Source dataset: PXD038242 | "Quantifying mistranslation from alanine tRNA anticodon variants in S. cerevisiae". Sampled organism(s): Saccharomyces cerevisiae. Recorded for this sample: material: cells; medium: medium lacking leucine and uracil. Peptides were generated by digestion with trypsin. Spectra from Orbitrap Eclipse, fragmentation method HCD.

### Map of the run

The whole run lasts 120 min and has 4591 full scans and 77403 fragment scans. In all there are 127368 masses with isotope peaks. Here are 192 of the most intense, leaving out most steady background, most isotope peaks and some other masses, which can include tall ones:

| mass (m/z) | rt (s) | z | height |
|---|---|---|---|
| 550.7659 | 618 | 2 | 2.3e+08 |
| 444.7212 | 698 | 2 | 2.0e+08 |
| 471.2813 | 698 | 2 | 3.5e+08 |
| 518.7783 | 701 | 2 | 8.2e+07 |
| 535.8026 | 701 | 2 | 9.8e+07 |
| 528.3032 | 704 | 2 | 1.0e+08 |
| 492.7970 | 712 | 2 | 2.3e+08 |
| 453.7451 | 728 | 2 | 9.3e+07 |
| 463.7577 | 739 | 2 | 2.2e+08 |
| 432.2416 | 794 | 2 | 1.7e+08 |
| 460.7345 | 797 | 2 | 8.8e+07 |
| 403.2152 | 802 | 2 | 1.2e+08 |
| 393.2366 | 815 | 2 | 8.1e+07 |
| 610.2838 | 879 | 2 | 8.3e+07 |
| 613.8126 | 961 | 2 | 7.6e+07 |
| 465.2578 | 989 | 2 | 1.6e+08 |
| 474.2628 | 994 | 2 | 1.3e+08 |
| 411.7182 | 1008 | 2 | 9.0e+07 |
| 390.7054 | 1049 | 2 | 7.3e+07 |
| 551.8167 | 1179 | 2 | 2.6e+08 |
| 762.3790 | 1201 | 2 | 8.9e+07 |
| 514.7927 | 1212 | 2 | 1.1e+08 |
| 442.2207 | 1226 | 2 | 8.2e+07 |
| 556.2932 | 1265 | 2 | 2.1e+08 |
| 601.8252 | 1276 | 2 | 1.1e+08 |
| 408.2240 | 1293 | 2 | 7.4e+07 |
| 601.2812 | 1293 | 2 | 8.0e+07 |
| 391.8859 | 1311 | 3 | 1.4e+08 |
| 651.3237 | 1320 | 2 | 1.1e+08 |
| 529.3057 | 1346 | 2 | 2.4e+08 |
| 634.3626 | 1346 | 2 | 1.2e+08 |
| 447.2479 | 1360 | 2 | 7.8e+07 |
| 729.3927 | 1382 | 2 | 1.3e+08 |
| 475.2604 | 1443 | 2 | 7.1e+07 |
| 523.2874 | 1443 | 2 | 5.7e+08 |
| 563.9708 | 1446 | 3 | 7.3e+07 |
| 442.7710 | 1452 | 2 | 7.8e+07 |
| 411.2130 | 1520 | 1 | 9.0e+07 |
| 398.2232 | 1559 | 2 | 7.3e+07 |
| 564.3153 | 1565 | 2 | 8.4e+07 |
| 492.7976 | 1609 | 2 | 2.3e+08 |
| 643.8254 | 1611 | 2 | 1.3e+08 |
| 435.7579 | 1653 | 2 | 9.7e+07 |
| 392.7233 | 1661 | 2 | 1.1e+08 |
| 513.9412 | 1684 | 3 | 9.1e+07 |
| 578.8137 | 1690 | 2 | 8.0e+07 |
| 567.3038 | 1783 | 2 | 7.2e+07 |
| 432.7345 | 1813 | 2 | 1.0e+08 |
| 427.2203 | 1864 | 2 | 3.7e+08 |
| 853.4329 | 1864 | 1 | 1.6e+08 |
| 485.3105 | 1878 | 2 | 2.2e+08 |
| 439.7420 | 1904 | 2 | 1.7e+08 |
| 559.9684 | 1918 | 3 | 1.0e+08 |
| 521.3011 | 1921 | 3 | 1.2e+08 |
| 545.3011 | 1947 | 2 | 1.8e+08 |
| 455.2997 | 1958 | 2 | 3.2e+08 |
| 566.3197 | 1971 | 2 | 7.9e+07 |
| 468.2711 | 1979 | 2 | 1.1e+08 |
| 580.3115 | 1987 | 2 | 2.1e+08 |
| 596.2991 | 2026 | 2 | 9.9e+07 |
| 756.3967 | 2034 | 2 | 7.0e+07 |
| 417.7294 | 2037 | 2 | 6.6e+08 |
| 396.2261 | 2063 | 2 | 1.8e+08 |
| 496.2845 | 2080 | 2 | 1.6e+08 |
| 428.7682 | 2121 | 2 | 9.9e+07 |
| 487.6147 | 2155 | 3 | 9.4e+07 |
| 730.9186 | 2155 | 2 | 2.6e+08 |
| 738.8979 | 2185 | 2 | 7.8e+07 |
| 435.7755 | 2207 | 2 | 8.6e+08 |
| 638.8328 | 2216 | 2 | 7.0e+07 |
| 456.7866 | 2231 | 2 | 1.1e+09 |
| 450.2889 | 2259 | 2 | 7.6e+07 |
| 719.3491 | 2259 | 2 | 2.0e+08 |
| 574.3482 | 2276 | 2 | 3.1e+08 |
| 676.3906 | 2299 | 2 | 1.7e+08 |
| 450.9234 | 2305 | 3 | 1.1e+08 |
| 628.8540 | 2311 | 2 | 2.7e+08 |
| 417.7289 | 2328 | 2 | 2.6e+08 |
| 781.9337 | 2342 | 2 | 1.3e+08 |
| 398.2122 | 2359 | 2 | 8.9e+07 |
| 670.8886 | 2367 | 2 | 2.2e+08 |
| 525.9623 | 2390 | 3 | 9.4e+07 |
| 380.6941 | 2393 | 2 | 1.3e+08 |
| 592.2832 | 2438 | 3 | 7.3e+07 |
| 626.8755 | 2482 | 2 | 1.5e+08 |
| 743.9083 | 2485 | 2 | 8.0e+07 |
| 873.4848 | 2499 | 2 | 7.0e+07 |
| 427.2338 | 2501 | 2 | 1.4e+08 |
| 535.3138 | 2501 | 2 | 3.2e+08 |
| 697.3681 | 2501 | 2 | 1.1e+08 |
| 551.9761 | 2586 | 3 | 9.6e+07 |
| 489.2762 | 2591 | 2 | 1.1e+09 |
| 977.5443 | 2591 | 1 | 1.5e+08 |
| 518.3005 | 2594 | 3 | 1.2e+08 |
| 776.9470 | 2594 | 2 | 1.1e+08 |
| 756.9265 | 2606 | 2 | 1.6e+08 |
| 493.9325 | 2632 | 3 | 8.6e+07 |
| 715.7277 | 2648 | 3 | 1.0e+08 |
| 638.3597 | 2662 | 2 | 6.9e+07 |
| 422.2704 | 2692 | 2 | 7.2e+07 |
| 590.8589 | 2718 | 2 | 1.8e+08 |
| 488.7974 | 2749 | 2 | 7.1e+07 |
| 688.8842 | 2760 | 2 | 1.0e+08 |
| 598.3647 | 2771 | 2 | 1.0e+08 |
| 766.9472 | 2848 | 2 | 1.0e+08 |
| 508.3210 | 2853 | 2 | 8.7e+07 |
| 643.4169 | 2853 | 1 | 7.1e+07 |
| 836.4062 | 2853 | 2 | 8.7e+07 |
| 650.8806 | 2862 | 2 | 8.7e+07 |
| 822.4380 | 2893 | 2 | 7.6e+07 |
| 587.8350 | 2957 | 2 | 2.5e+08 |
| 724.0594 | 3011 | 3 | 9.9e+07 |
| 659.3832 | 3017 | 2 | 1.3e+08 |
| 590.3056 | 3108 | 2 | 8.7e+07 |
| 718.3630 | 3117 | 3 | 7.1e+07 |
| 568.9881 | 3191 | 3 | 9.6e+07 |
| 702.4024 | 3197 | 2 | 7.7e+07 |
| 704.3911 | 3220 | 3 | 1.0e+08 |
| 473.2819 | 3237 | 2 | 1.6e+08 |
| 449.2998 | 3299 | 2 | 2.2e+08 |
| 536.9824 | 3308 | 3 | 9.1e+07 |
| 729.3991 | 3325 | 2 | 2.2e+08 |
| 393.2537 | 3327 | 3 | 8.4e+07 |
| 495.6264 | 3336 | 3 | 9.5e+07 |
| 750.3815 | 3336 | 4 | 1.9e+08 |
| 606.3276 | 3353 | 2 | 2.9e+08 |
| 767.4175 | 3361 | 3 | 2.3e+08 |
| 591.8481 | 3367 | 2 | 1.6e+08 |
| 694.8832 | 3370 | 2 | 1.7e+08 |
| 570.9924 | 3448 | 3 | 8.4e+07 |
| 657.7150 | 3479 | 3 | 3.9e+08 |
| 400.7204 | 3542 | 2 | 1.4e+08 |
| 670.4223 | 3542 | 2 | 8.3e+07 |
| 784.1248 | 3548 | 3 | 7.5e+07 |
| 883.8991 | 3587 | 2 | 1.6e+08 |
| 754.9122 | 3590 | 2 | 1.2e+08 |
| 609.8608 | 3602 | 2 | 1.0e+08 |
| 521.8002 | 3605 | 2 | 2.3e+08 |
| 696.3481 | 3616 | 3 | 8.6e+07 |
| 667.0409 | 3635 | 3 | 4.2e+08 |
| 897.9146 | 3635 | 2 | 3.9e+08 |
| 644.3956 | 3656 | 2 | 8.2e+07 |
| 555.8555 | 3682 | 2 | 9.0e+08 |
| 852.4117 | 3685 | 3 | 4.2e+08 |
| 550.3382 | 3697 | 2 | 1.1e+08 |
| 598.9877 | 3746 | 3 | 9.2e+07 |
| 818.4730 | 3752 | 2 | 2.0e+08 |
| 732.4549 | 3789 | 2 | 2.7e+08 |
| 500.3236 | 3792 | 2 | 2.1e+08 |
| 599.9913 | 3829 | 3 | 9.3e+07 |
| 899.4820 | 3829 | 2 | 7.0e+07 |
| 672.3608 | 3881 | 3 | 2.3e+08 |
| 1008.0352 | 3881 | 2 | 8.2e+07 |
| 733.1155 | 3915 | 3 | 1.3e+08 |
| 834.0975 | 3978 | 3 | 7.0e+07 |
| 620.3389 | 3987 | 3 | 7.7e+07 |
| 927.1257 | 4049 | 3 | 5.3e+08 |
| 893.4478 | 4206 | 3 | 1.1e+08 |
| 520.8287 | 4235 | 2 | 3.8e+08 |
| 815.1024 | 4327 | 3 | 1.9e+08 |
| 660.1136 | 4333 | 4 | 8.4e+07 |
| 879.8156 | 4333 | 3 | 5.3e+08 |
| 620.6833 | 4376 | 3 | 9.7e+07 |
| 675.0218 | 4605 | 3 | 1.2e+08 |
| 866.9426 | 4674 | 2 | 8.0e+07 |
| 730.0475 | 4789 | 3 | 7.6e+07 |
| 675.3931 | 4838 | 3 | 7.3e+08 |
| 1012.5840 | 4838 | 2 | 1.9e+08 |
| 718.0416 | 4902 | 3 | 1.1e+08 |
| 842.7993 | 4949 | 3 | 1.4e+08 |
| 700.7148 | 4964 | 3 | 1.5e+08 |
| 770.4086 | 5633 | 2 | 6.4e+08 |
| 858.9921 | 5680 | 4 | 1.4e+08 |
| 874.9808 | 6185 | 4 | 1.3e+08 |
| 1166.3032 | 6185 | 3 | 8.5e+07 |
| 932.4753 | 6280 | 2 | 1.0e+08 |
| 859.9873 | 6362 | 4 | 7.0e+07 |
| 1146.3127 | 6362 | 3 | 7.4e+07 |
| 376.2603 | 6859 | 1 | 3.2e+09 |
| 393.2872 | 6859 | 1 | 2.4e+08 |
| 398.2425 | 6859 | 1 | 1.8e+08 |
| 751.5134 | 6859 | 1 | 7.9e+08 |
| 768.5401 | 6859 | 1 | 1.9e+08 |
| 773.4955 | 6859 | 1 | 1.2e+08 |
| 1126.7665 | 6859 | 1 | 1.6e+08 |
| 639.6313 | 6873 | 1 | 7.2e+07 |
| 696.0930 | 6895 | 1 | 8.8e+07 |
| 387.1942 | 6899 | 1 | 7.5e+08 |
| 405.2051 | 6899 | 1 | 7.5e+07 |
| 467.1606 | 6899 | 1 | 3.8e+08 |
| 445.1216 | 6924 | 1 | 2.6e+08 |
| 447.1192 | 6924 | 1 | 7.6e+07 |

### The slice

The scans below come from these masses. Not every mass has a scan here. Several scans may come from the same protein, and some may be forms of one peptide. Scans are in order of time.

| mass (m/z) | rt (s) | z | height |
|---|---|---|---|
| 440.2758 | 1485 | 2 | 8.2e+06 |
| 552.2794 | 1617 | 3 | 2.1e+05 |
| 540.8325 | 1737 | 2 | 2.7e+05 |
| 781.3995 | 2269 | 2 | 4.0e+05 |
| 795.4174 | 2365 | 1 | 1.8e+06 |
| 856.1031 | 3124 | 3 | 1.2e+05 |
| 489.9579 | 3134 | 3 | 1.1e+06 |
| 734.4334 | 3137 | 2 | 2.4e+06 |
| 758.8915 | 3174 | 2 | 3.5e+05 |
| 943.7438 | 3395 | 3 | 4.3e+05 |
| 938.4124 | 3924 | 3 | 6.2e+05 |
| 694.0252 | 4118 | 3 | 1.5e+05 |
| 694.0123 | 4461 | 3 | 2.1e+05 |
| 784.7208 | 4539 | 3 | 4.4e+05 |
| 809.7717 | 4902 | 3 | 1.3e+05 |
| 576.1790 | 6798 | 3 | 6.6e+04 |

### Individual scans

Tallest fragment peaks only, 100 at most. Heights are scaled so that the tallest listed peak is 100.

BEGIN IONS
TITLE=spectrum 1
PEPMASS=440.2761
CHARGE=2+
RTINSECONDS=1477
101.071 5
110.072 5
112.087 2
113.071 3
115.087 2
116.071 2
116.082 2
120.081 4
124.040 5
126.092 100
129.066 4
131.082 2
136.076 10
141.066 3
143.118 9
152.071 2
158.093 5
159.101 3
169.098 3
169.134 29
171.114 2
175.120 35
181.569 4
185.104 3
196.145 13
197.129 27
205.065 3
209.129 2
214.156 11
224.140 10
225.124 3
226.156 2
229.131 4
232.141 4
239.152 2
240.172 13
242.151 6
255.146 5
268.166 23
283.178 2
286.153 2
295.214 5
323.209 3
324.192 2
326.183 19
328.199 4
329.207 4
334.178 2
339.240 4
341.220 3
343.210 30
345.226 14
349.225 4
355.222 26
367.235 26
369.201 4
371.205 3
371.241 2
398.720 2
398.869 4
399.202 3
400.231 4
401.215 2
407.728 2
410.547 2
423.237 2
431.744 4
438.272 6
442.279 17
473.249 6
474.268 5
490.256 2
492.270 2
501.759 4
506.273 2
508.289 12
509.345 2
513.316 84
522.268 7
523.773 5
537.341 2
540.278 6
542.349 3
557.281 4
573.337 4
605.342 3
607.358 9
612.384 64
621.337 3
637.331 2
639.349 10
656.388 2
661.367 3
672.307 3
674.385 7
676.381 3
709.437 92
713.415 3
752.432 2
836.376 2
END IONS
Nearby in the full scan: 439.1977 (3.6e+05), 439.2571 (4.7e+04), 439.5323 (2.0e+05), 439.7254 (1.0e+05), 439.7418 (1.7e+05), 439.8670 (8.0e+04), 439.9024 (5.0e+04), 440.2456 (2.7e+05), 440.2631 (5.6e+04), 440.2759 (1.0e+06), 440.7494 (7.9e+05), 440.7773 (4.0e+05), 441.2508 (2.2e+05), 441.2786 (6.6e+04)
Potential peptides: {"QIVPK[Acetyl]RP": "80%"}
Protein: Conserved protein (SLI15, A6ZL98), if the peptide is right
Interpreted peaks: K(ac)-NH3 immonium (126.092), y3 (442.279), a2 (214.156), b2-H2O (224.140), K(ac) immonium (143.118), b2 (242.151), b4 (438.272), a1 (101.071), y2-NH3 (255.146), b3 (341.220), b3-H2O (323.209), b2-NH3 (225.124), R-NH3 immonium (112.087), b3-NH3 (324.192), y1 (116.071)

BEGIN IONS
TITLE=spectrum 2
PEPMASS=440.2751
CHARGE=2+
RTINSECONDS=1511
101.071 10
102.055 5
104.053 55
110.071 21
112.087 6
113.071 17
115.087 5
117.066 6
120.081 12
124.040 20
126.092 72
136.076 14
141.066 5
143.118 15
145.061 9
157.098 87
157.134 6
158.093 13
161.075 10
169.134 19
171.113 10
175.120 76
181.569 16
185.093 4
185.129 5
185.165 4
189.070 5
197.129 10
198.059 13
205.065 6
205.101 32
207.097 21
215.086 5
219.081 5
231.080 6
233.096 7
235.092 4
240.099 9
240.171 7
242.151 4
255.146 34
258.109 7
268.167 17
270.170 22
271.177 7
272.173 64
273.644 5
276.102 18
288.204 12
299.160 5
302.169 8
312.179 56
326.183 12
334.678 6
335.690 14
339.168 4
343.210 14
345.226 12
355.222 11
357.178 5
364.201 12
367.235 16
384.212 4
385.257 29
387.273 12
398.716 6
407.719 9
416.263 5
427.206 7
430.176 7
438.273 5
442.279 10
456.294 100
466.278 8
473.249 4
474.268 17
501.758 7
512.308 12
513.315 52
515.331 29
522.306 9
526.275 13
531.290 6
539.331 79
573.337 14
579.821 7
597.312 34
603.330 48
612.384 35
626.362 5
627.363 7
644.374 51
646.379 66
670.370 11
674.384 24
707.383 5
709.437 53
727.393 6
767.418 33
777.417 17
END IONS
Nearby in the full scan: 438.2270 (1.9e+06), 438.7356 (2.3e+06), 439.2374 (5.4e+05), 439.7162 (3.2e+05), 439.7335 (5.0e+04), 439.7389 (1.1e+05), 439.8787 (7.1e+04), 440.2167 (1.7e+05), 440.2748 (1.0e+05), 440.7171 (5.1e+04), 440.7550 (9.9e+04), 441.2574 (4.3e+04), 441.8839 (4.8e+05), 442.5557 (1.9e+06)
Potential peptides: {"QIVPK[Acetyl]RP": "90%"}
Protein: Conserved protein (SLI15, A6ZL98)
Interpreted peaks: y4 (539.331), K(ac)-NH3 immonium (126.092), y2 (272.173), y2-NH3 (255.146), y4²⁺ (270.170), K(ac) immonium (143.118), y3 (442.279), a1 (101.071), y4-NH3 (522.306), R-NH3 immonium (112.087), b4 (438.273), b2 (242.151)

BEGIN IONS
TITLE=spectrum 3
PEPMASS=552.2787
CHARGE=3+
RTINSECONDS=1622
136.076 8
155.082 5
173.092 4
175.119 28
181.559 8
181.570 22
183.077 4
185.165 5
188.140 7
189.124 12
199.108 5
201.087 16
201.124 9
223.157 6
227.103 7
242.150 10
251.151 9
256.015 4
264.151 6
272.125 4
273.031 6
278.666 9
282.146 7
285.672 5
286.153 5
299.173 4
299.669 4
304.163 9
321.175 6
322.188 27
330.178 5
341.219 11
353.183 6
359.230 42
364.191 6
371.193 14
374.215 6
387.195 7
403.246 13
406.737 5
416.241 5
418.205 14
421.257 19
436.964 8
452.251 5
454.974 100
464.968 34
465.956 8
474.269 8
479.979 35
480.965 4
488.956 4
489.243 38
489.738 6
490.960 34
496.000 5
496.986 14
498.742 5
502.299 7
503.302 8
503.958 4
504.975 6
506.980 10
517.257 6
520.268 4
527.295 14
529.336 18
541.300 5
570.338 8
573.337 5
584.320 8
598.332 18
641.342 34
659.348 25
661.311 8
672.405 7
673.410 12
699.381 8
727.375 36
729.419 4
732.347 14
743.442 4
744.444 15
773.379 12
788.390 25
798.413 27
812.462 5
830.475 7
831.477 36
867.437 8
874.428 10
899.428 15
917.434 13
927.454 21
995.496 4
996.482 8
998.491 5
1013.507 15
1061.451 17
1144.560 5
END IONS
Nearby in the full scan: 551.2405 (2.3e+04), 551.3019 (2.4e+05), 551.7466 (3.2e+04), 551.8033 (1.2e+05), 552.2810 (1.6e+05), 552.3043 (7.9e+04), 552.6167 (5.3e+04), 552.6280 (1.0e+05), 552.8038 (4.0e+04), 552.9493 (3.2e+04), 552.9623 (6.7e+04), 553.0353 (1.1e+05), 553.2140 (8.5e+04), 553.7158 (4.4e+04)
Potential peptides: {"HLK[Acetyl]YGPEEK[Acetyl]ANER": "90%"}
Protein: Phosphoglycerate mutase 3 (GPM3, Q12326)
Interpreted peaks: y4 (489.243), b5 (641.342), y1 (175.119), y5 (659.348), y6 (788.390), b3 (421.257), y7-H2O (899.428), b12-NH3²⁺ (732.347), int. EK[Acetyl]A (371.193), y3 (418.205), y7 (917.434), b3-H2O (403.246), y2 (304.163), b2 (251.151), Y immonium (136.076), b4 (584.320), b8 (996.482), b7 (867.437), a2 (223.157), b8-H2O²⁺ (489.738), b5²⁺ (321.175), int. EK[Acetyl]A-H2O (353.183), y5²⁺ (330.178), b8²⁺ (498.742), y2-H2O (286.153)

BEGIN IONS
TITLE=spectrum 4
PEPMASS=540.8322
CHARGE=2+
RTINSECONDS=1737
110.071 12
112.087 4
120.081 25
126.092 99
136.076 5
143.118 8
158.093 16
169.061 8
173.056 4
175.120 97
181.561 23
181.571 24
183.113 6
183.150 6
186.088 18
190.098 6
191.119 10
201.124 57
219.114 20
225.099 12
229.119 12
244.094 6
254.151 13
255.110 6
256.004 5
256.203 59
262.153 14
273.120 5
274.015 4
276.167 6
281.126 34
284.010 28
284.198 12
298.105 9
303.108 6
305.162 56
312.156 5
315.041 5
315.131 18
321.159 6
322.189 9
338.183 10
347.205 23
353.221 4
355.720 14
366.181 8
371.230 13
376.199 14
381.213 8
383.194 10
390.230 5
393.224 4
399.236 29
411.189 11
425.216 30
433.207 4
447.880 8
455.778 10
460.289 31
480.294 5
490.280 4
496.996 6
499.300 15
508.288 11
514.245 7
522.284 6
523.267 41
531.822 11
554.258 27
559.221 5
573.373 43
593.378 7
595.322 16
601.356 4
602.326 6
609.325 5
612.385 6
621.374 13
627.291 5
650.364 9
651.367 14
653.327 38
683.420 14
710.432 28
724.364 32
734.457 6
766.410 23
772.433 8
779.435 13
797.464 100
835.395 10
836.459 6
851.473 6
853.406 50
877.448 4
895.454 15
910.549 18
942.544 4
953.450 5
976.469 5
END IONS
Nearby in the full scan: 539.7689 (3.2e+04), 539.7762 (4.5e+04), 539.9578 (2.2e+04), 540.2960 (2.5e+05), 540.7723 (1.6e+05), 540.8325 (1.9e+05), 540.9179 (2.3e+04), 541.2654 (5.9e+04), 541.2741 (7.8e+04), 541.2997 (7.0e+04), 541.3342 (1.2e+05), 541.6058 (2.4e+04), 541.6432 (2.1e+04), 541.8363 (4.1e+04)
Potential peptides: {"K[Acetyl]LSHLIATR": "99%"}
Protein: Initiation-specific alpha-1,6-mannosyltransferase (OCH1, P31755)
Interpreted peaks: y7 (797.464), K(ac)-NH3 immonium (126.092), y1 (175.120), a2 (256.203), y5 (573.373), y4 (460.289), y7²⁺ (399.236), y6 (710.432), y3 (347.205), y8 (910.549), y1-NH3 (158.093), y6²⁺ (355.720), b3 (371.230), b5 (621.374), H immonium (110.071), b2 (284.198), b4 (508.288), p-H2O²⁺ (531.822), y8²⁺ (455.778), int. LSH (338.183), a1 (143.118), a5 (593.378), b6 (734.457), y2 (276.167), a4 (480.294), y7-H2O²⁺ (390.230), R-NH3 immonium (112.087), b3-H2O (353.221), b4-H2O (490.280)

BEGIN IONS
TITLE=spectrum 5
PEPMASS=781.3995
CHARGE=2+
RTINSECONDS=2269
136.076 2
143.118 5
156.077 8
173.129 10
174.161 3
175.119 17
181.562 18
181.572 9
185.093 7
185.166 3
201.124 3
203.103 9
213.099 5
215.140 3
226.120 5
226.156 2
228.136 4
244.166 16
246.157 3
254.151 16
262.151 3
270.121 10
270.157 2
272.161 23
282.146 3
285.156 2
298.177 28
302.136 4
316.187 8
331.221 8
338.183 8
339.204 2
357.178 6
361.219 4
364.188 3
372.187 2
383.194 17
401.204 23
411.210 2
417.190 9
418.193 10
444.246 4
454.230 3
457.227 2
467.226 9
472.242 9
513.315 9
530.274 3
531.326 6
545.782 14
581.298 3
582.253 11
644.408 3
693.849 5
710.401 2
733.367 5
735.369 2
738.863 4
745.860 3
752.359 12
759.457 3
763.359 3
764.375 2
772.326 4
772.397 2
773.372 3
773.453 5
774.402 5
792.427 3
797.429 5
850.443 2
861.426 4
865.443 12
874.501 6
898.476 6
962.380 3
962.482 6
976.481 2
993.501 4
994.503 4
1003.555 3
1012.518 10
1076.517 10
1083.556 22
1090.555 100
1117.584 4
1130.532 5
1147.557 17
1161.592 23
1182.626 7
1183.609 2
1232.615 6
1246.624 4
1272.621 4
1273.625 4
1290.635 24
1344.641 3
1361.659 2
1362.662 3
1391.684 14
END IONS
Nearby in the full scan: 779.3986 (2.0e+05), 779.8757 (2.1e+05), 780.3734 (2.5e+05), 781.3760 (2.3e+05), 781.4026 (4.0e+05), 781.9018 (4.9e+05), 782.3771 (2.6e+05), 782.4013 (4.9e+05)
Potential peptides: {"K[Acetyl]TEAPQLK[Acetyl]DEYR": "90%"}
Protein: Casein kinase I homolog 2 (YCK2, P23292)
Interpreted peaks: y8 (1090.555), y10 (1290.635), y9 (1161.592), b2 (272.161), b3 (401.204), b3-H2O (383.194), y1 (175.119), b2-H2O (254.151), a2 (244.166), y8²⁺ (545.782), y11 (1391.684), y5 (752.359), y6 (865.443), y4 (582.253), y3 (467.226), b4 (472.242), y2 (338.183), int. PQ (226.120), a1 (143.118), y7 isotope (994.503), int. TEA (302.136), y10-H2O isotope (1273.625), y7 (993.501), a4 (444.246), y10-H2O (1272.621), b4-H2O (454.230), b7-H2O (792.427), y9²⁺ (581.298), y7-NH3 (976.481), Y immonium (136.076), int. PQL (339.204), p-H2O²⁺ (772.397)

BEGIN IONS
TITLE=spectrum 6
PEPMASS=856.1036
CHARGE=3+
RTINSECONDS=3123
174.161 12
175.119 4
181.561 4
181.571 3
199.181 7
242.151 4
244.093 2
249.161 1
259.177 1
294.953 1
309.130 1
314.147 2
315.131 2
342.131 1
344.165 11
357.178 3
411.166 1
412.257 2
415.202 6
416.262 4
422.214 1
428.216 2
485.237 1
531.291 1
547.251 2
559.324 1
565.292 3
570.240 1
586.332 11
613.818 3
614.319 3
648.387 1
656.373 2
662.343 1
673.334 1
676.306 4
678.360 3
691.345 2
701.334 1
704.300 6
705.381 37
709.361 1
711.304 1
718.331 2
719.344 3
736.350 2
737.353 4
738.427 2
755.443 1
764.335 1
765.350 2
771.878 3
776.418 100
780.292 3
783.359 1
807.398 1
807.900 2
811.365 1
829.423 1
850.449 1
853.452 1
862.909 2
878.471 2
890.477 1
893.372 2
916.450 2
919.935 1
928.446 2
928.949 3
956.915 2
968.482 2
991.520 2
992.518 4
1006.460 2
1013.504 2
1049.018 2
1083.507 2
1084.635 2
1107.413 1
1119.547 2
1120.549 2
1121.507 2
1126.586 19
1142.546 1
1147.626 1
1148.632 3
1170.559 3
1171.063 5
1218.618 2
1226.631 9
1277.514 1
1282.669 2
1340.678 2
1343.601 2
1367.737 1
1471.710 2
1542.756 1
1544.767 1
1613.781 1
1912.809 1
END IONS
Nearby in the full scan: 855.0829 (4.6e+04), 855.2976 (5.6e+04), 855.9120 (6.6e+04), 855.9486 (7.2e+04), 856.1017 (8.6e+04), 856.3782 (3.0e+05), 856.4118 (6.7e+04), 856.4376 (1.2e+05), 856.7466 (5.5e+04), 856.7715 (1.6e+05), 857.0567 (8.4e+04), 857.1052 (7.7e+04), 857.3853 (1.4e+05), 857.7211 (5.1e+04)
Potential peptides: {"LIGDAAK[Acetyl]NQAAMNPHNTVFDAK[Acetyl]R": "90%"}
Protein: Heat shock protein SSA4 (SSA4, P22202)
Interpreted peaks: b12 (1226.631), a2 (199.181), y21²⁺ isotope (1171.063), y3 (416.262), y8 (992.518), y1 (175.119), y16²⁺ isotope (928.949), b12²⁺ isotope (614.319), b12²⁺ (613.818), y21²⁺ (1170.559), y13²⁺ (771.878), y9²⁺ (565.292), y5 (678.360), y7 (878.471), b13 (1340.678), y16²⁺ (928.446), y12²⁺ (736.350), y17²⁺ (1013.504), y14²⁺ isotope (807.900), y15-NH3²⁺ (862.909), y18²⁺ (1049.018), y12 (1471.710), y16-NH3²⁺ (919.935), y14²⁺ (807.398), y14 (1613.781), y4 (531.291), y13 (1542.756)

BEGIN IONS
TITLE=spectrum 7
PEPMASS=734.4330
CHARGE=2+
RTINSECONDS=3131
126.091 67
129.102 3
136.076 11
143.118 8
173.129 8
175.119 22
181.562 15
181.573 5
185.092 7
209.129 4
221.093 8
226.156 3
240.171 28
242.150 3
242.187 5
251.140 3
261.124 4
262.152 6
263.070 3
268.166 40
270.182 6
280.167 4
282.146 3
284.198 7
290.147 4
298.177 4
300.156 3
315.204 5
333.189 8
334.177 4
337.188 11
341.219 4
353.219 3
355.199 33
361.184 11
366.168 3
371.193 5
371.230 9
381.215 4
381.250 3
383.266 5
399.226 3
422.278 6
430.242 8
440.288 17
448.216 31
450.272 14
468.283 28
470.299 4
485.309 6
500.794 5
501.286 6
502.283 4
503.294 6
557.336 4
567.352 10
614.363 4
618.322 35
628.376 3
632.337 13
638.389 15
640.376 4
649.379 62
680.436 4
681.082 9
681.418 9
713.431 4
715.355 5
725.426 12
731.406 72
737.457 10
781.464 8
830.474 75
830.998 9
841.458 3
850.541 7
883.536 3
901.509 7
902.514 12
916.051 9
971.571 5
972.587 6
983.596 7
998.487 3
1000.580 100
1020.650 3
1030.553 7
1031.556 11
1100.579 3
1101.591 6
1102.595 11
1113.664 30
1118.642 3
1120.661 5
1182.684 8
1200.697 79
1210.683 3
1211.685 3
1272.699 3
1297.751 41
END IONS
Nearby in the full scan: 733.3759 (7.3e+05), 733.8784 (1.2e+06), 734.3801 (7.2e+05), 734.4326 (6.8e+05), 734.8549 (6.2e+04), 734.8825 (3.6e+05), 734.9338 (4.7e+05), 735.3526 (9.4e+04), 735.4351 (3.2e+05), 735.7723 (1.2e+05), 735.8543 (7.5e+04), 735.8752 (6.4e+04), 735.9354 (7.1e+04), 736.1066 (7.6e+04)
Potential peptides: {"K[Acetyl]PSIK[Acetyl]VLK[Acetyl]SGER": "90%"}
Protein: Peptide transporter PTR2 (PTR2, P32901)
Interpreted peaks: y8 (1000.580), y10 (1200.697), y7 (830.474), y6 (731.406), K(ac)-NH3 immonium (126.091), y11²⁺ (649.379), y11 (1297.751), b2 (268.166), y5 (618.322), b3 (355.199), y4 (448.216), y9 (1113.664), a2 (240.171), b4 (468.283), y1 (175.119), a4 (440.288), b5 (638.389), b4-H2O (450.272), p-H2O²⁺ (725.426), b3-H2O (337.188), y3 (361.184), int. PSIK[Acetyl]V (567.352), b6 (737.457), int. SIK[Acetyl] (371.230), y10-H2O (1182.684), a1 (143.118), int. PS (185.092), int. IK[Acetyl] (284.198), b7 (850.541), int. K[Acetyl]V (270.182), y8²⁺ (500.794), int. K[Acetyl]V-CO (242.187), int. IK[Acetyl]V (383.266), int. PSIK[Acetyl]VL (680.436), y11-H2O²⁺ (640.376), y9²⁺ (557.336), int. PSI-H2O (280.167), int. SIK[Acetyl]V (470.299), int. PSI (298.177), b2-NH3 (251.140), int. SIK[Acetyl]-H2O (353.219), b8 (1020.650)

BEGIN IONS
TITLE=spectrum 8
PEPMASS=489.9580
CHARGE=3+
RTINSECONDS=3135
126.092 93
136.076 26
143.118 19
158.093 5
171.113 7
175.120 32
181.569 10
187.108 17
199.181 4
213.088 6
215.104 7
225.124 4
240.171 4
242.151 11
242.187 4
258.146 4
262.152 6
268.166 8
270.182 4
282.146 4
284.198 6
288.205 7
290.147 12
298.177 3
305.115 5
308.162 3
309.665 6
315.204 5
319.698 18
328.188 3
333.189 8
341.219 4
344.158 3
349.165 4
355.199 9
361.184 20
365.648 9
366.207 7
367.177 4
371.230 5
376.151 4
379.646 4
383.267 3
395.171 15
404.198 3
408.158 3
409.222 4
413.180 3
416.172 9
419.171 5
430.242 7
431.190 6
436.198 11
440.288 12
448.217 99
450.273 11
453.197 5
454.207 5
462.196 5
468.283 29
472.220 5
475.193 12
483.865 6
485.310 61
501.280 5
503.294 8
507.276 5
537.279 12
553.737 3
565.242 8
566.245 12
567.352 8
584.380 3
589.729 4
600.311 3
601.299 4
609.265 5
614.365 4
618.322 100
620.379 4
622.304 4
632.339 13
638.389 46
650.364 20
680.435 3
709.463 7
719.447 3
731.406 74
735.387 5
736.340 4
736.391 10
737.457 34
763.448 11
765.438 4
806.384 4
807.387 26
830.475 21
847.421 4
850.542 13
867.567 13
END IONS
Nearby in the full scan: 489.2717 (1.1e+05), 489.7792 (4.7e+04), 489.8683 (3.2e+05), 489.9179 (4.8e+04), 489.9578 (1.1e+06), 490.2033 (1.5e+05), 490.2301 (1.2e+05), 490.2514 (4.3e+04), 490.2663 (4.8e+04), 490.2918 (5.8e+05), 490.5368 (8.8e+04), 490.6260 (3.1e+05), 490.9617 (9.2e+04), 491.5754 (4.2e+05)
Same neutral mass as scan 7, in a different charge state and at about the same time. The peaks in common include that scan's b6, b7, y1, y3, y4, y5, y6 and y7.
Potential peptides: {"K[Acetyl]PSIK[Acetyl]VLK[Acetyl]SGER": "85%"}
Protein: Peptide transporter PTR2 (PTR2, P32901)
Interpreted peaks: y5 (618.322), y4 (448.217), K(ac)-NH3 immonium (126.092), y6 (731.406), b5 (638.389), b6 (737.457), y1 (175.120), b4 (468.283), y7 (830.475), y3 (361.184), a1 (143.118), b5²⁺ (319.698), b7 (850.542), a4 (440.288), b4-H2O (450.273), b3 (355.199), int. PSIK[Acetyl]V (567.352), b2 (268.166), a6 (709.463), y6²⁺ (366.207), y5²⁺ (309.665), y4-NH3 (431.190), int. IK[Acetyl] (284.198), int. SIK[Acetyl] (371.230), y1-NH3 (158.093), y5-NH3 (601.299), int. K[Acetyl]V-CO (242.187), b5-H2O (620.379), int. K[Acetyl]V (270.182), int. K[Acetyl]S (258.146), a2 (240.171), y3-NH3 (344.158), b6-H2O (719.447), int. IK[Acetyl]V (383.267), int. PSI (298.177), int. PSIK[Acetyl]VL (680.435), y5-H2O (600.311)

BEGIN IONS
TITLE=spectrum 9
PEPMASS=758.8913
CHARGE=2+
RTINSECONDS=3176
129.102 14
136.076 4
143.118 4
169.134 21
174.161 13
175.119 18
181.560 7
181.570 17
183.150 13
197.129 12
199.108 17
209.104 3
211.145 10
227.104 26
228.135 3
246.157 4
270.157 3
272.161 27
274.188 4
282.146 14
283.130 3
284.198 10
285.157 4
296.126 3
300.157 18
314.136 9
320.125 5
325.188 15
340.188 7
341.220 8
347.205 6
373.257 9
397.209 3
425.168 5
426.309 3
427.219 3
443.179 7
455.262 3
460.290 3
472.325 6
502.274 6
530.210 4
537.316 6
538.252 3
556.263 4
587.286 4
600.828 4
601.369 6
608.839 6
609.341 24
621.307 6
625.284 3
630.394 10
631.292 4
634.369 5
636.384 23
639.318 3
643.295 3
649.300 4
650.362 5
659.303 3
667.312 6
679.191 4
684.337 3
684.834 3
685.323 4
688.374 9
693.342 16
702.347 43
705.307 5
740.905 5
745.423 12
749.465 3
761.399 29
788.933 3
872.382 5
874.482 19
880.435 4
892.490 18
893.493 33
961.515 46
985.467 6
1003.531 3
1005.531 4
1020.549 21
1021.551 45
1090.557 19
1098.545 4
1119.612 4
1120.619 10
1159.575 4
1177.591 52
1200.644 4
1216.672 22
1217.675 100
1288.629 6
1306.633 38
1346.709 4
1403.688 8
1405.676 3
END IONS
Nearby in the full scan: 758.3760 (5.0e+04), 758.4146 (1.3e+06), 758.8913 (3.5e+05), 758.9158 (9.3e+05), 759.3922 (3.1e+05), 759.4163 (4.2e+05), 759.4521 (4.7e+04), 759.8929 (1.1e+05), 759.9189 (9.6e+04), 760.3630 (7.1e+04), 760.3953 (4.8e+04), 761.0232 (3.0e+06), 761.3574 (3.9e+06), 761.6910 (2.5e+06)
Potential peptides: {"LPESESLC[Carbamidomethyl]EVVVR": "99%"}
Protein: Phosphoglycerate mutase 3 (GPM3, Q12326)
Interpreted peaks: y10 (1177.591), y8 (961.515), y12²⁺ (702.347), y11 (1306.633), y6 (761.399), y7 (874.482), y9 (1090.557), y1 (175.119), y12-H2O²⁺ (693.342), a2 (183.150), b2 (211.145), y3 (373.257), int. PES (314.136), y12 (1403.688), b3 (340.188), int. PESE (443.179), y4 (472.325), y5 (601.369), y11-H2O (1288.629), y10-H2O (1159.575), b5 (556.263), int. PESES (530.210), y2 (274.188), b4 (427.219), b6 (643.295), int. PES-H2O (296.126), b6-H2O (625.284), b5-H2O (538.252)

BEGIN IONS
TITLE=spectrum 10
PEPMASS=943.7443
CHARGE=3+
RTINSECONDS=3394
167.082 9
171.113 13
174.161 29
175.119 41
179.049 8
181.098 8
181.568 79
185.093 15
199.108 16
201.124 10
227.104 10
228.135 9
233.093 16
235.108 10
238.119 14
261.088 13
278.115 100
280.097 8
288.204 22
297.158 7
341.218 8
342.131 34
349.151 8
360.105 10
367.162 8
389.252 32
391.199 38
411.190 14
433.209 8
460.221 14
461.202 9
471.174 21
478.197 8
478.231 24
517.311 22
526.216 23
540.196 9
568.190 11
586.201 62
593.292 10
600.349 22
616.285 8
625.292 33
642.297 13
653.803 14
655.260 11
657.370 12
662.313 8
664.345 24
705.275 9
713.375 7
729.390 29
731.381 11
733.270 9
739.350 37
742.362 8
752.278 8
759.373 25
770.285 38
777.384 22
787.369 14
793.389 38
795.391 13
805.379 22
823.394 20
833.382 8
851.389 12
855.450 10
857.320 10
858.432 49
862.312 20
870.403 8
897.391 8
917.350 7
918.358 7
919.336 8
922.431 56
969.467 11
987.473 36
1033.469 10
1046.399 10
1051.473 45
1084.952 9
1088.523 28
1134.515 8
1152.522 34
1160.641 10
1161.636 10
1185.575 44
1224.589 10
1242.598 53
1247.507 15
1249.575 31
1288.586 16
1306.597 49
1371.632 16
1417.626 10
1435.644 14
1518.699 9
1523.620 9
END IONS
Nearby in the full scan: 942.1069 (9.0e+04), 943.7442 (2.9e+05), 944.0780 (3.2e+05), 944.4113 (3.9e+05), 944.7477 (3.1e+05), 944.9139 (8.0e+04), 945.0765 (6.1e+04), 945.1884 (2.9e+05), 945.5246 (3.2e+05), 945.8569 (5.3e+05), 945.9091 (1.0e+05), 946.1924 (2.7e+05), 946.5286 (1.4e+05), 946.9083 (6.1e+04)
Potential peptides: {"YNLSPSPEDEDFEGPTEEEM[Oxidation]QTLR": "99%"}
Protein: Peptide transporter PTR2 (PTR2, P32901)
Interpreted peaks: b2 (278.115), int. PEDED (586.201), y7 (922.431), y11-CH4SO (1242.598), y11 (1306.597), y7-CH4SO (858.432), y8 (1051.473), y10-CH4SO (1185.575), y1 (175.119), b3 (391.199), y6 (793.389), y8-CH4SO (987.473), y9 (1152.522), int. PED (342.131), y10²⁺ (625.292), y3 (389.252), y10 (1249.575), y6-CH4SO (729.390), y9-CH4SO (1088.523), b7 (759.373), y5 (664.345), b4 (478.231), int. PSPED (526.216), y5-CH4SO (600.349), y4 (517.311), y2 (288.204), int. PEDE (471.174), y11-H2O (1288.586), b11 (1247.507), b4-H2O (460.221), y12 (1435.644), int. PSPE (411.190), y11²⁺ (653.803), b2-NH3 (261.088), int. PSPEDE (655.260), y8-H2O (1033.469), y12-H2O (1417.626), int. DED (360.105), y10-CH4SO²⁺ (593.292), b13 (1523.620), b4-NH3 (461.202), int. PEDEDF (733.270), b6 (662.313), b8-H2O (870.403), y9-H2O (1134.515), y10-H2O²⁺ (616.285)

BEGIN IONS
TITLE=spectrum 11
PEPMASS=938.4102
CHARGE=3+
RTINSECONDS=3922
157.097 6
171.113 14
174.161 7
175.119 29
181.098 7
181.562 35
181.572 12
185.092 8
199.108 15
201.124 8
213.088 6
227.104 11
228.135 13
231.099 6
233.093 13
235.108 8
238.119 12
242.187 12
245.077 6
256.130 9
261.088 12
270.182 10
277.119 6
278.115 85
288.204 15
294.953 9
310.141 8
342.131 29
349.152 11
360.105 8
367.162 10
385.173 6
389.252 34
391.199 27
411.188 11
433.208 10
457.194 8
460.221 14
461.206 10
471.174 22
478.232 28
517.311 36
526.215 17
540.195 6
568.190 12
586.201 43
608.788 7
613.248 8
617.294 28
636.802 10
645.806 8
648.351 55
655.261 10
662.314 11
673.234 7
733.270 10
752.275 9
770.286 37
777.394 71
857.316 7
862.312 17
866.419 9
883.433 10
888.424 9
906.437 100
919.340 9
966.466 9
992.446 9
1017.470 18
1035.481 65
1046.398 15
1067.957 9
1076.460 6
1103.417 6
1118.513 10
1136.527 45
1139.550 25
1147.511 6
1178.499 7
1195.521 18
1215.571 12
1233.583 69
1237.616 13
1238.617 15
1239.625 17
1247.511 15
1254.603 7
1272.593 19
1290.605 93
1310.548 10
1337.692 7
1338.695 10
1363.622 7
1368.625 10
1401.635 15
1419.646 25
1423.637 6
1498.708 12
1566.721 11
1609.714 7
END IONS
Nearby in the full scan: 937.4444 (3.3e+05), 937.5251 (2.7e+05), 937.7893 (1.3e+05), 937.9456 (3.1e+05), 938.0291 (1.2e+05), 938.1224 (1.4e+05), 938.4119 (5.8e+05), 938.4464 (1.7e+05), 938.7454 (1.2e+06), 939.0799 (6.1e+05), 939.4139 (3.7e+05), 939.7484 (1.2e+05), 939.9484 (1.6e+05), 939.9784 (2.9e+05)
Against scan 10, the neutral mass is about 16.00 Da lighter. Shared peaks include scan 10's b3, b4, b6, b11, y1, y2, y3 and y4. Moved by the same mass: scan 10's y5 to 648.351, y6 to 777.394, y7 to 906.437, y8 to 1035.481, y9 to 1136.527.
Potential peptides: {"YNLSPSPEDEDFEGPTEEEMQTLR": "99%"}
Protein: Peptide transporter PTR2 (PTR2, P32901)
Interpreted peaks: y7 (906.437), y11 (1290.605), b2 (278.115), y6 (777.394), y10 (1233.583), y8 (1035.481), y5 (648.351), y9 (1136.527), int. PEDED (586.201), y4 (517.311), y3 (389.252), y1 (175.119), int. PED (342.131), b4 (478.232), y10²⁺ (617.294), b3 (391.199), y12 (1419.646), int. PEDE (471.174), y11-H2O (1272.593), y8-H2O (1017.470), int. PSPED (526.215), y2 (288.204), y12-H2O (1401.635), b11 (1247.511), int. PT (199.108), int. PT-CO (171.113), b4-H2O (460.221), int. NL (228.135), int. GPT-H2O (238.119), b2-NH3 (261.088), y10-H2O (1215.571), b6 (662.314), int. PE (227.104), int. PSPE (411.188), y13 (1566.721), b4-NH3 (461.206), y9-H2O (1118.513), y11-H2O²⁺ (636.802), int. PSPEDE (655.261), int. PEDEDF (733.270), int. GPT (256.130), int. LS (201.124), int. PTEE (457.194), y11²⁺ (645.806), int. SP (185.092), int. DED (360.105), int. PT-H2O (181.098), int. SP-CO (157.097), int. FE (277.119), int. TE (231.099), int. TE-H2O (213.088), int. ED (245.077), y18²⁺ (1076.460), int. EGPT (385.173)

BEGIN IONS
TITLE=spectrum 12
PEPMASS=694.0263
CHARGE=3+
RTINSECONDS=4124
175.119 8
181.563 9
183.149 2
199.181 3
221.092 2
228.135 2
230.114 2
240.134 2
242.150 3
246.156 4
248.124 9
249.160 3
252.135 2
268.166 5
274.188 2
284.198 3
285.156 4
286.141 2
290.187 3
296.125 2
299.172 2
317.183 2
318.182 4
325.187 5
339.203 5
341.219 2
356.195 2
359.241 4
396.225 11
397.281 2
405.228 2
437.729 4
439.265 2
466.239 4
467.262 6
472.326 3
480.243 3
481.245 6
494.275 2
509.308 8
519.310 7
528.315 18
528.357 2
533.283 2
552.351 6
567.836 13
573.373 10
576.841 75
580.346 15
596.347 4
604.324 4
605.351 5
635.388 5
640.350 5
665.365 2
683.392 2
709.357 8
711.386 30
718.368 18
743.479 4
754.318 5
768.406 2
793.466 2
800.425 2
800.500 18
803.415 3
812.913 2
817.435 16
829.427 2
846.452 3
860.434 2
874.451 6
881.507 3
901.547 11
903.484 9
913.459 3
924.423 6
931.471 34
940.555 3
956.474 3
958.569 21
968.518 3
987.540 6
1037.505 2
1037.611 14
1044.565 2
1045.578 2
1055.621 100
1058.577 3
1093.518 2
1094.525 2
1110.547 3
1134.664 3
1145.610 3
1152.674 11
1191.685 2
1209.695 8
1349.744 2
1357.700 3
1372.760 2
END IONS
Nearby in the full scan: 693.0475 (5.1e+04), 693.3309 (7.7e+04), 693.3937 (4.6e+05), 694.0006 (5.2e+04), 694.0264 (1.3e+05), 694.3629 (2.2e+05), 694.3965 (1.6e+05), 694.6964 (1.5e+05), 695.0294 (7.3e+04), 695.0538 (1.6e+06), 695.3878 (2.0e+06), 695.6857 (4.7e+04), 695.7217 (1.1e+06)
Potential peptides: {"K[Acetyl]FYLDPESAK[Acetyl]VNAQMVR": "40%"}
Protein: Phosphoglycerate mutase 3 (GPM3, Q12326), if the peptide is right
Interpreted peaks: y6 (718.368), y7 (817.435), y1 (175.119), b5 (709.357), y8 (987.540), b3 (481.245), b2 (318.182), y5 (604.324), a2 (290.187), y10 (1145.610), y9 (1058.577), y8²⁺ (494.275), b9 isotope (1094.525), y4 (533.283), y2 (274.188), b9 (1093.518), y3 (405.228)

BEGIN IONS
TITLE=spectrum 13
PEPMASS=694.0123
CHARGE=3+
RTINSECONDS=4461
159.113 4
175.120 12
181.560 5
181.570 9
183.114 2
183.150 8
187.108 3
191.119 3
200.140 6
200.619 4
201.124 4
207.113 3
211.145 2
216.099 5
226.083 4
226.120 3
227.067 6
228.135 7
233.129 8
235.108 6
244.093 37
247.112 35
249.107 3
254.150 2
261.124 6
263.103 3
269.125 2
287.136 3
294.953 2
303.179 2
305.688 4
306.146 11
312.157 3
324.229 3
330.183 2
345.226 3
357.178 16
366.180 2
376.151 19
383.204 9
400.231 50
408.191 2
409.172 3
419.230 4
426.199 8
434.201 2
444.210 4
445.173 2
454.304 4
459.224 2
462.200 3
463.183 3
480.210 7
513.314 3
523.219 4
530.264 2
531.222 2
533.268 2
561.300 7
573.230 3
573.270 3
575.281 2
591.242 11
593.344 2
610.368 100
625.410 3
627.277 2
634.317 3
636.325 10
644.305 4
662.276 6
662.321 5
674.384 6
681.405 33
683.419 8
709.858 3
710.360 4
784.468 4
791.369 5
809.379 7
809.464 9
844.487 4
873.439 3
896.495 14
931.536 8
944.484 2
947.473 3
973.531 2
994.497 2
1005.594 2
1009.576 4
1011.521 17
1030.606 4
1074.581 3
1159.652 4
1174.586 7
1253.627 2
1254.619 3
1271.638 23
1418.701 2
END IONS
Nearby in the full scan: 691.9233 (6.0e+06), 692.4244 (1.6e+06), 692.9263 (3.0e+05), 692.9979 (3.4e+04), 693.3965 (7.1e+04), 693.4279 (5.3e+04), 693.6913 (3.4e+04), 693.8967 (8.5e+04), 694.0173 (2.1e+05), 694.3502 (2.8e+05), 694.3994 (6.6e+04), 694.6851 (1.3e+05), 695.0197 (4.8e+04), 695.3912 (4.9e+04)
Potential peptides: {"DQLSFAFPYDSQAPIPQR": "99%"}
Protein: Initiation-specific alpha-1,6-mannosyltransferase (OCH1, P31755)
Interpreted peaks: y5 (610.368), y3 (400.231), b2 (244.093), y6 (681.405), y11 (1271.638), int. PYD (376.151), y9 (1011.521), b3 (357.178), y8 (896.495), y1 (175.120), int. PYDSQ (591.242), int. SFA (306.146), y11²⁺ (636.325), y7 (809.464), y3-NH3 (383.204), int. PY-CO (233.129), b4-H2O (426.199), int. PI-CO (183.150), b7 (809.379), y10 (1174.586), b2-NH3 (227.067), int. PY (261.124), int. SF (235.108), int. PYDSQA (662.276), a2 (216.099), b7-H2O (791.369), b6 (662.321), int. LS (201.124), y3²⁺ (200.619), int. FPYD (523.219), y12²⁺ isotope (710.360), b2-H2O (226.083), b6-H2O (644.305), int. LSFA (419.230), y5²⁺ (305.688), b4 (444.210), int. PQ (226.120), y4 (513.314), int. PYDS (463.183), y12²⁺ (709.858), int. SF-CO (207.113), b5-H2O (573.270), a6 (634.317), int. SQA (287.136), y11-NH3 (1254.619), y12 (1418.701), int. PI (211.145), y2 (303.179), y11-H2O (1253.627), int. SQA-H2O (269.125), int. FPY (408.191), int. FAF (366.180), y5-NH3 (593.344), int. LS-H2O (183.114), y9-NH3 (994.497)

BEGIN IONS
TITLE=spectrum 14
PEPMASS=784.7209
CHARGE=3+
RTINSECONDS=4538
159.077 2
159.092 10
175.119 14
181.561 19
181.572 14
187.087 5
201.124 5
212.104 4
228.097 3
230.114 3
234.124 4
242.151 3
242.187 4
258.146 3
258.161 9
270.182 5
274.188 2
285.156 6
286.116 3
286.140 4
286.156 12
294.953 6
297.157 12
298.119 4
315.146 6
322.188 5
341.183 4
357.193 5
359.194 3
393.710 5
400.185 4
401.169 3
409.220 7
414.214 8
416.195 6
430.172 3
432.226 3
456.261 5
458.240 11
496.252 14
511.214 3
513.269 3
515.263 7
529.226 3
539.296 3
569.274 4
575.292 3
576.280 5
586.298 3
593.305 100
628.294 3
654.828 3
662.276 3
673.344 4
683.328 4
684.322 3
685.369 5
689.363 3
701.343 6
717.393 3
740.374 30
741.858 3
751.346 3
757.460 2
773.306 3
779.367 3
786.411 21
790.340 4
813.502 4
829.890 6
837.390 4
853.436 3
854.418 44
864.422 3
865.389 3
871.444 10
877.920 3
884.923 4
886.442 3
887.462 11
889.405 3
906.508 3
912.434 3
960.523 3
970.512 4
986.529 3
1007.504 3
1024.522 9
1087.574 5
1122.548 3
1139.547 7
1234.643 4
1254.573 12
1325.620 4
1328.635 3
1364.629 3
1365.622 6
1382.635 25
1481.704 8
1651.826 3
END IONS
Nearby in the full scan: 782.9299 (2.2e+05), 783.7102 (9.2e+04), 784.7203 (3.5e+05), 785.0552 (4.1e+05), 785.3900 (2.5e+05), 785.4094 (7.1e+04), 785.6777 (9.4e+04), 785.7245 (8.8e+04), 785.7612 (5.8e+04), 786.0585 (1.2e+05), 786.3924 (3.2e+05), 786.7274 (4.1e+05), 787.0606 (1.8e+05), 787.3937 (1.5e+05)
Potential peptides: {"VWQTWK[Acetyl]VGADDK[Acetyl]NFPSSFR": "90%"}
Protein: Initiation-specific alpha-1,6-mannosyltransferase (OCH1, P31755)
Interpreted peaks: y5 (593.305), y7 (854.418), y6 (740.374), y12 (1382.635), y1 (175.119), y4 (496.252), b2 (286.156), y5²⁺ (297.157), y10 (1254.573), int. TWK[Acetyl] (458.240), W immonium (159.092), b6 (871.444), y8 (1024.522), a2 (258.161), b3 (414.214), y13 (1481.704), y9 (1139.547), b4 (515.263), y3 (409.220), int. WQ (315.146), int. WQT (416.195), int. K[Acetyl]N (285.156), b5 (701.343), y12-NH3 (1365.622), y2 (322.188), y5-NH3 (576.280), int. K[Acetyl]V (270.182), int. WK[Acetyl] (357.193), int. WK[Acetyl]V (456.261), y11 (1325.620), b5-H2O (683.328), int. K[Acetyl]V-CO (242.187), int. DK[Acetyl]N (400.185), y7-NH3 (837.390), b7 (970.512), int. QT-H2O (212.104), a5 (673.344), int. DK[Acetyl] (286.140), b11 (1328.635), y5-H2O (575.292), int. QT (230.114), int. QTWK[Acetyl] (586.298), y12-H2O (1364.629), b5-NH3 (684.322), int. K[Acetyl]NF (432.226), int. DK[Acetyl]-CO (258.146), int. DDK[Acetyl] (401.169), b6-H2O (853.436), y8-NH3 (1007.504)

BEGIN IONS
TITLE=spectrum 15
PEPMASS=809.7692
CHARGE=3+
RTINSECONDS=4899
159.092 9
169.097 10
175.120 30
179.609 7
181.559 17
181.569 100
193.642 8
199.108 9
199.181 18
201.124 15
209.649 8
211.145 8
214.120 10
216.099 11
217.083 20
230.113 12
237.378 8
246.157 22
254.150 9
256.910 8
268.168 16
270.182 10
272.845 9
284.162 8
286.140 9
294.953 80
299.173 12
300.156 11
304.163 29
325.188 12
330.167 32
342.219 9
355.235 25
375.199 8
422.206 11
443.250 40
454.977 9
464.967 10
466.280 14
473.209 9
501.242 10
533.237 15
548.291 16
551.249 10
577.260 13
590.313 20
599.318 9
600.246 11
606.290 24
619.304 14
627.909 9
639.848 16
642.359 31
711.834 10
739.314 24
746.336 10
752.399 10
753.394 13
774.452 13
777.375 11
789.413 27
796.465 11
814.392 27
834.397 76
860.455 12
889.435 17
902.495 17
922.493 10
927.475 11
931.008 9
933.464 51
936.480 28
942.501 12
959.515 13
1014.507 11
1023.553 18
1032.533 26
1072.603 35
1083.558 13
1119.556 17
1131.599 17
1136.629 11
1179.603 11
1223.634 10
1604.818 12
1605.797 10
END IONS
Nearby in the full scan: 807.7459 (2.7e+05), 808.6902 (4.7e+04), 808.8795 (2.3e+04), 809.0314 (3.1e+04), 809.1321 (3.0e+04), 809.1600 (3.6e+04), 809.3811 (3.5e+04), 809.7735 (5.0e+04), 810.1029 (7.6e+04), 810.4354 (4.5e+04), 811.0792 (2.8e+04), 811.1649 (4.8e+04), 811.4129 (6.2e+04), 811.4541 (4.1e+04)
Potential peptides: {"SEILIPK[Acetyl]GC[Carbamidomethyl]DSIGLIK[Acetyl]TVDER": "85%"}
Protein: Cytoplasmic dynein intermediate light chain DYN3 (DYN3, Q04949)
Interpreted peaks: b4 (443.250), y9 (1072.603), b3 (330.167), y1 (175.120), y2 (304.163), y16²⁺ (936.480), y6 (789.413), b2 (217.083), y7 (902.495), y5 (619.304), y16-H2O²⁺ (927.475)

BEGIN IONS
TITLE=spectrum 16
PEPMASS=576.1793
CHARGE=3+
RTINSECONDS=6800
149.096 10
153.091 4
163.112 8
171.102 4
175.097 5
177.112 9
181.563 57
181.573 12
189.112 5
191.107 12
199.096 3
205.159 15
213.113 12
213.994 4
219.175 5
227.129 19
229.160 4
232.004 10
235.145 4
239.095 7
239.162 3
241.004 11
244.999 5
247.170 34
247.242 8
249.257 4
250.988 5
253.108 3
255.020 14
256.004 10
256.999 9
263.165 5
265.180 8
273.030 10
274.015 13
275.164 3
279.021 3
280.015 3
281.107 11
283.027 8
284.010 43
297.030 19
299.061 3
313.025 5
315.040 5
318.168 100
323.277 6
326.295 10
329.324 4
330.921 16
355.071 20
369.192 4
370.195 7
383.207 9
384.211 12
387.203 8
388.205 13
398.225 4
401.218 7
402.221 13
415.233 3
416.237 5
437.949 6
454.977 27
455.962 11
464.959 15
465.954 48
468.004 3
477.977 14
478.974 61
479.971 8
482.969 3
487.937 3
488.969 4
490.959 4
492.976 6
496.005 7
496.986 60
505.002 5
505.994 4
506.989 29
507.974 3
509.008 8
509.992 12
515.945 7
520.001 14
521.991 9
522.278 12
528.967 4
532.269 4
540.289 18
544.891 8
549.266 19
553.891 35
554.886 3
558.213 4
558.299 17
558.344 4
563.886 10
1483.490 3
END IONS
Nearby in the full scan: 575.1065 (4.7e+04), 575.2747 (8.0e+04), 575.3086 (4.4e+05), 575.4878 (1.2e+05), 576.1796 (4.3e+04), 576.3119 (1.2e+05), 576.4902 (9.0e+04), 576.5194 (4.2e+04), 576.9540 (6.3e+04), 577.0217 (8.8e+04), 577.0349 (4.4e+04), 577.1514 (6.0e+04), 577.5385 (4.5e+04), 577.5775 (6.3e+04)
Potential peptides: no confident match

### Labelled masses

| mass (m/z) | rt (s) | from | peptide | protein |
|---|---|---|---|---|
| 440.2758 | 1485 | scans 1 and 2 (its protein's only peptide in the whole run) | QIVPK[Acetyl]RP | SLI15 (rests on one peptide) |
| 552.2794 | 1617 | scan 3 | HLK[Acetyl]YGPEEK[Acetyl]ANER | GPM3 |
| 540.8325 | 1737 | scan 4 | K[Acetyl]LSHLIATR | OCH1 |
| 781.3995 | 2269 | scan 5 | K[Acetyl]TEAPQLK[Acetyl]DEYR | YCK2 |
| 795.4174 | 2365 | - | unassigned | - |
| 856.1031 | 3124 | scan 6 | LIGDAAK[Acetyl]NQAAMNPHNTVFDAK[Acetyl]R | SSA4 |
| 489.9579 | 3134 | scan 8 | K[Acetyl]PSIK[Acetyl]VLK[Acetyl]SGER | PTR2 |
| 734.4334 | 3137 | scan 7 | K[Acetyl]PSIK[Acetyl]VLK[Acetyl]SGER | PTR2 |
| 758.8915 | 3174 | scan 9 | LPESESLC[Carbamidomethyl]EVVVR | GPM3 |
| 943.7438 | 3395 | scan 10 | YNLSPSPEDEDFEGPTEEEM[Oxidation]QTLR | PTR2 |
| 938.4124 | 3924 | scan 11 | YNLSPSPEDEDFEGPTEEEMQTLR | PTR2 |
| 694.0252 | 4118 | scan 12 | K[Acetyl]FYLDPESAK[Acetyl]VNAQMVR (only a guess) | GPM3, if the peptide is right |
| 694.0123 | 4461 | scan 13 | DQLSFAFPYDSQAPIPQR | OCH1 |
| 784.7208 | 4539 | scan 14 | VWQTWK[Acetyl]VGADDK[Acetyl]NFPSSFR | OCH1 |
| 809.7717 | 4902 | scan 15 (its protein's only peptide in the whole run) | SEILIPK[Acetyl]GC[Carbamidomethyl]DSIGLIK[Acetyl]TVDER | DYN3 (rests on one peptide) |
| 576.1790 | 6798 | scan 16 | unassigned | - |

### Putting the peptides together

- Scans 3 and 9: 2 peptides of Phosphoglycerate mutase 3 (GPM3, Q12326). These scans cover residues 184-209 of its 303 residues. Scan 12 may belong here too.
- Scans 4, 13 and 14: 3 peptides of Initiation-specific alpha-1,6-mannosyltransferase (OCH1, P31755). These scans cover residues 4-12 and 82-118 of its 480 residues.
- Scans 7, 8, 10 and 11: 2 peptides of Peptide transporter PTR2 (PTR2, P32901). These scans cover residues 49-72 and 220-231 of its 601 residues.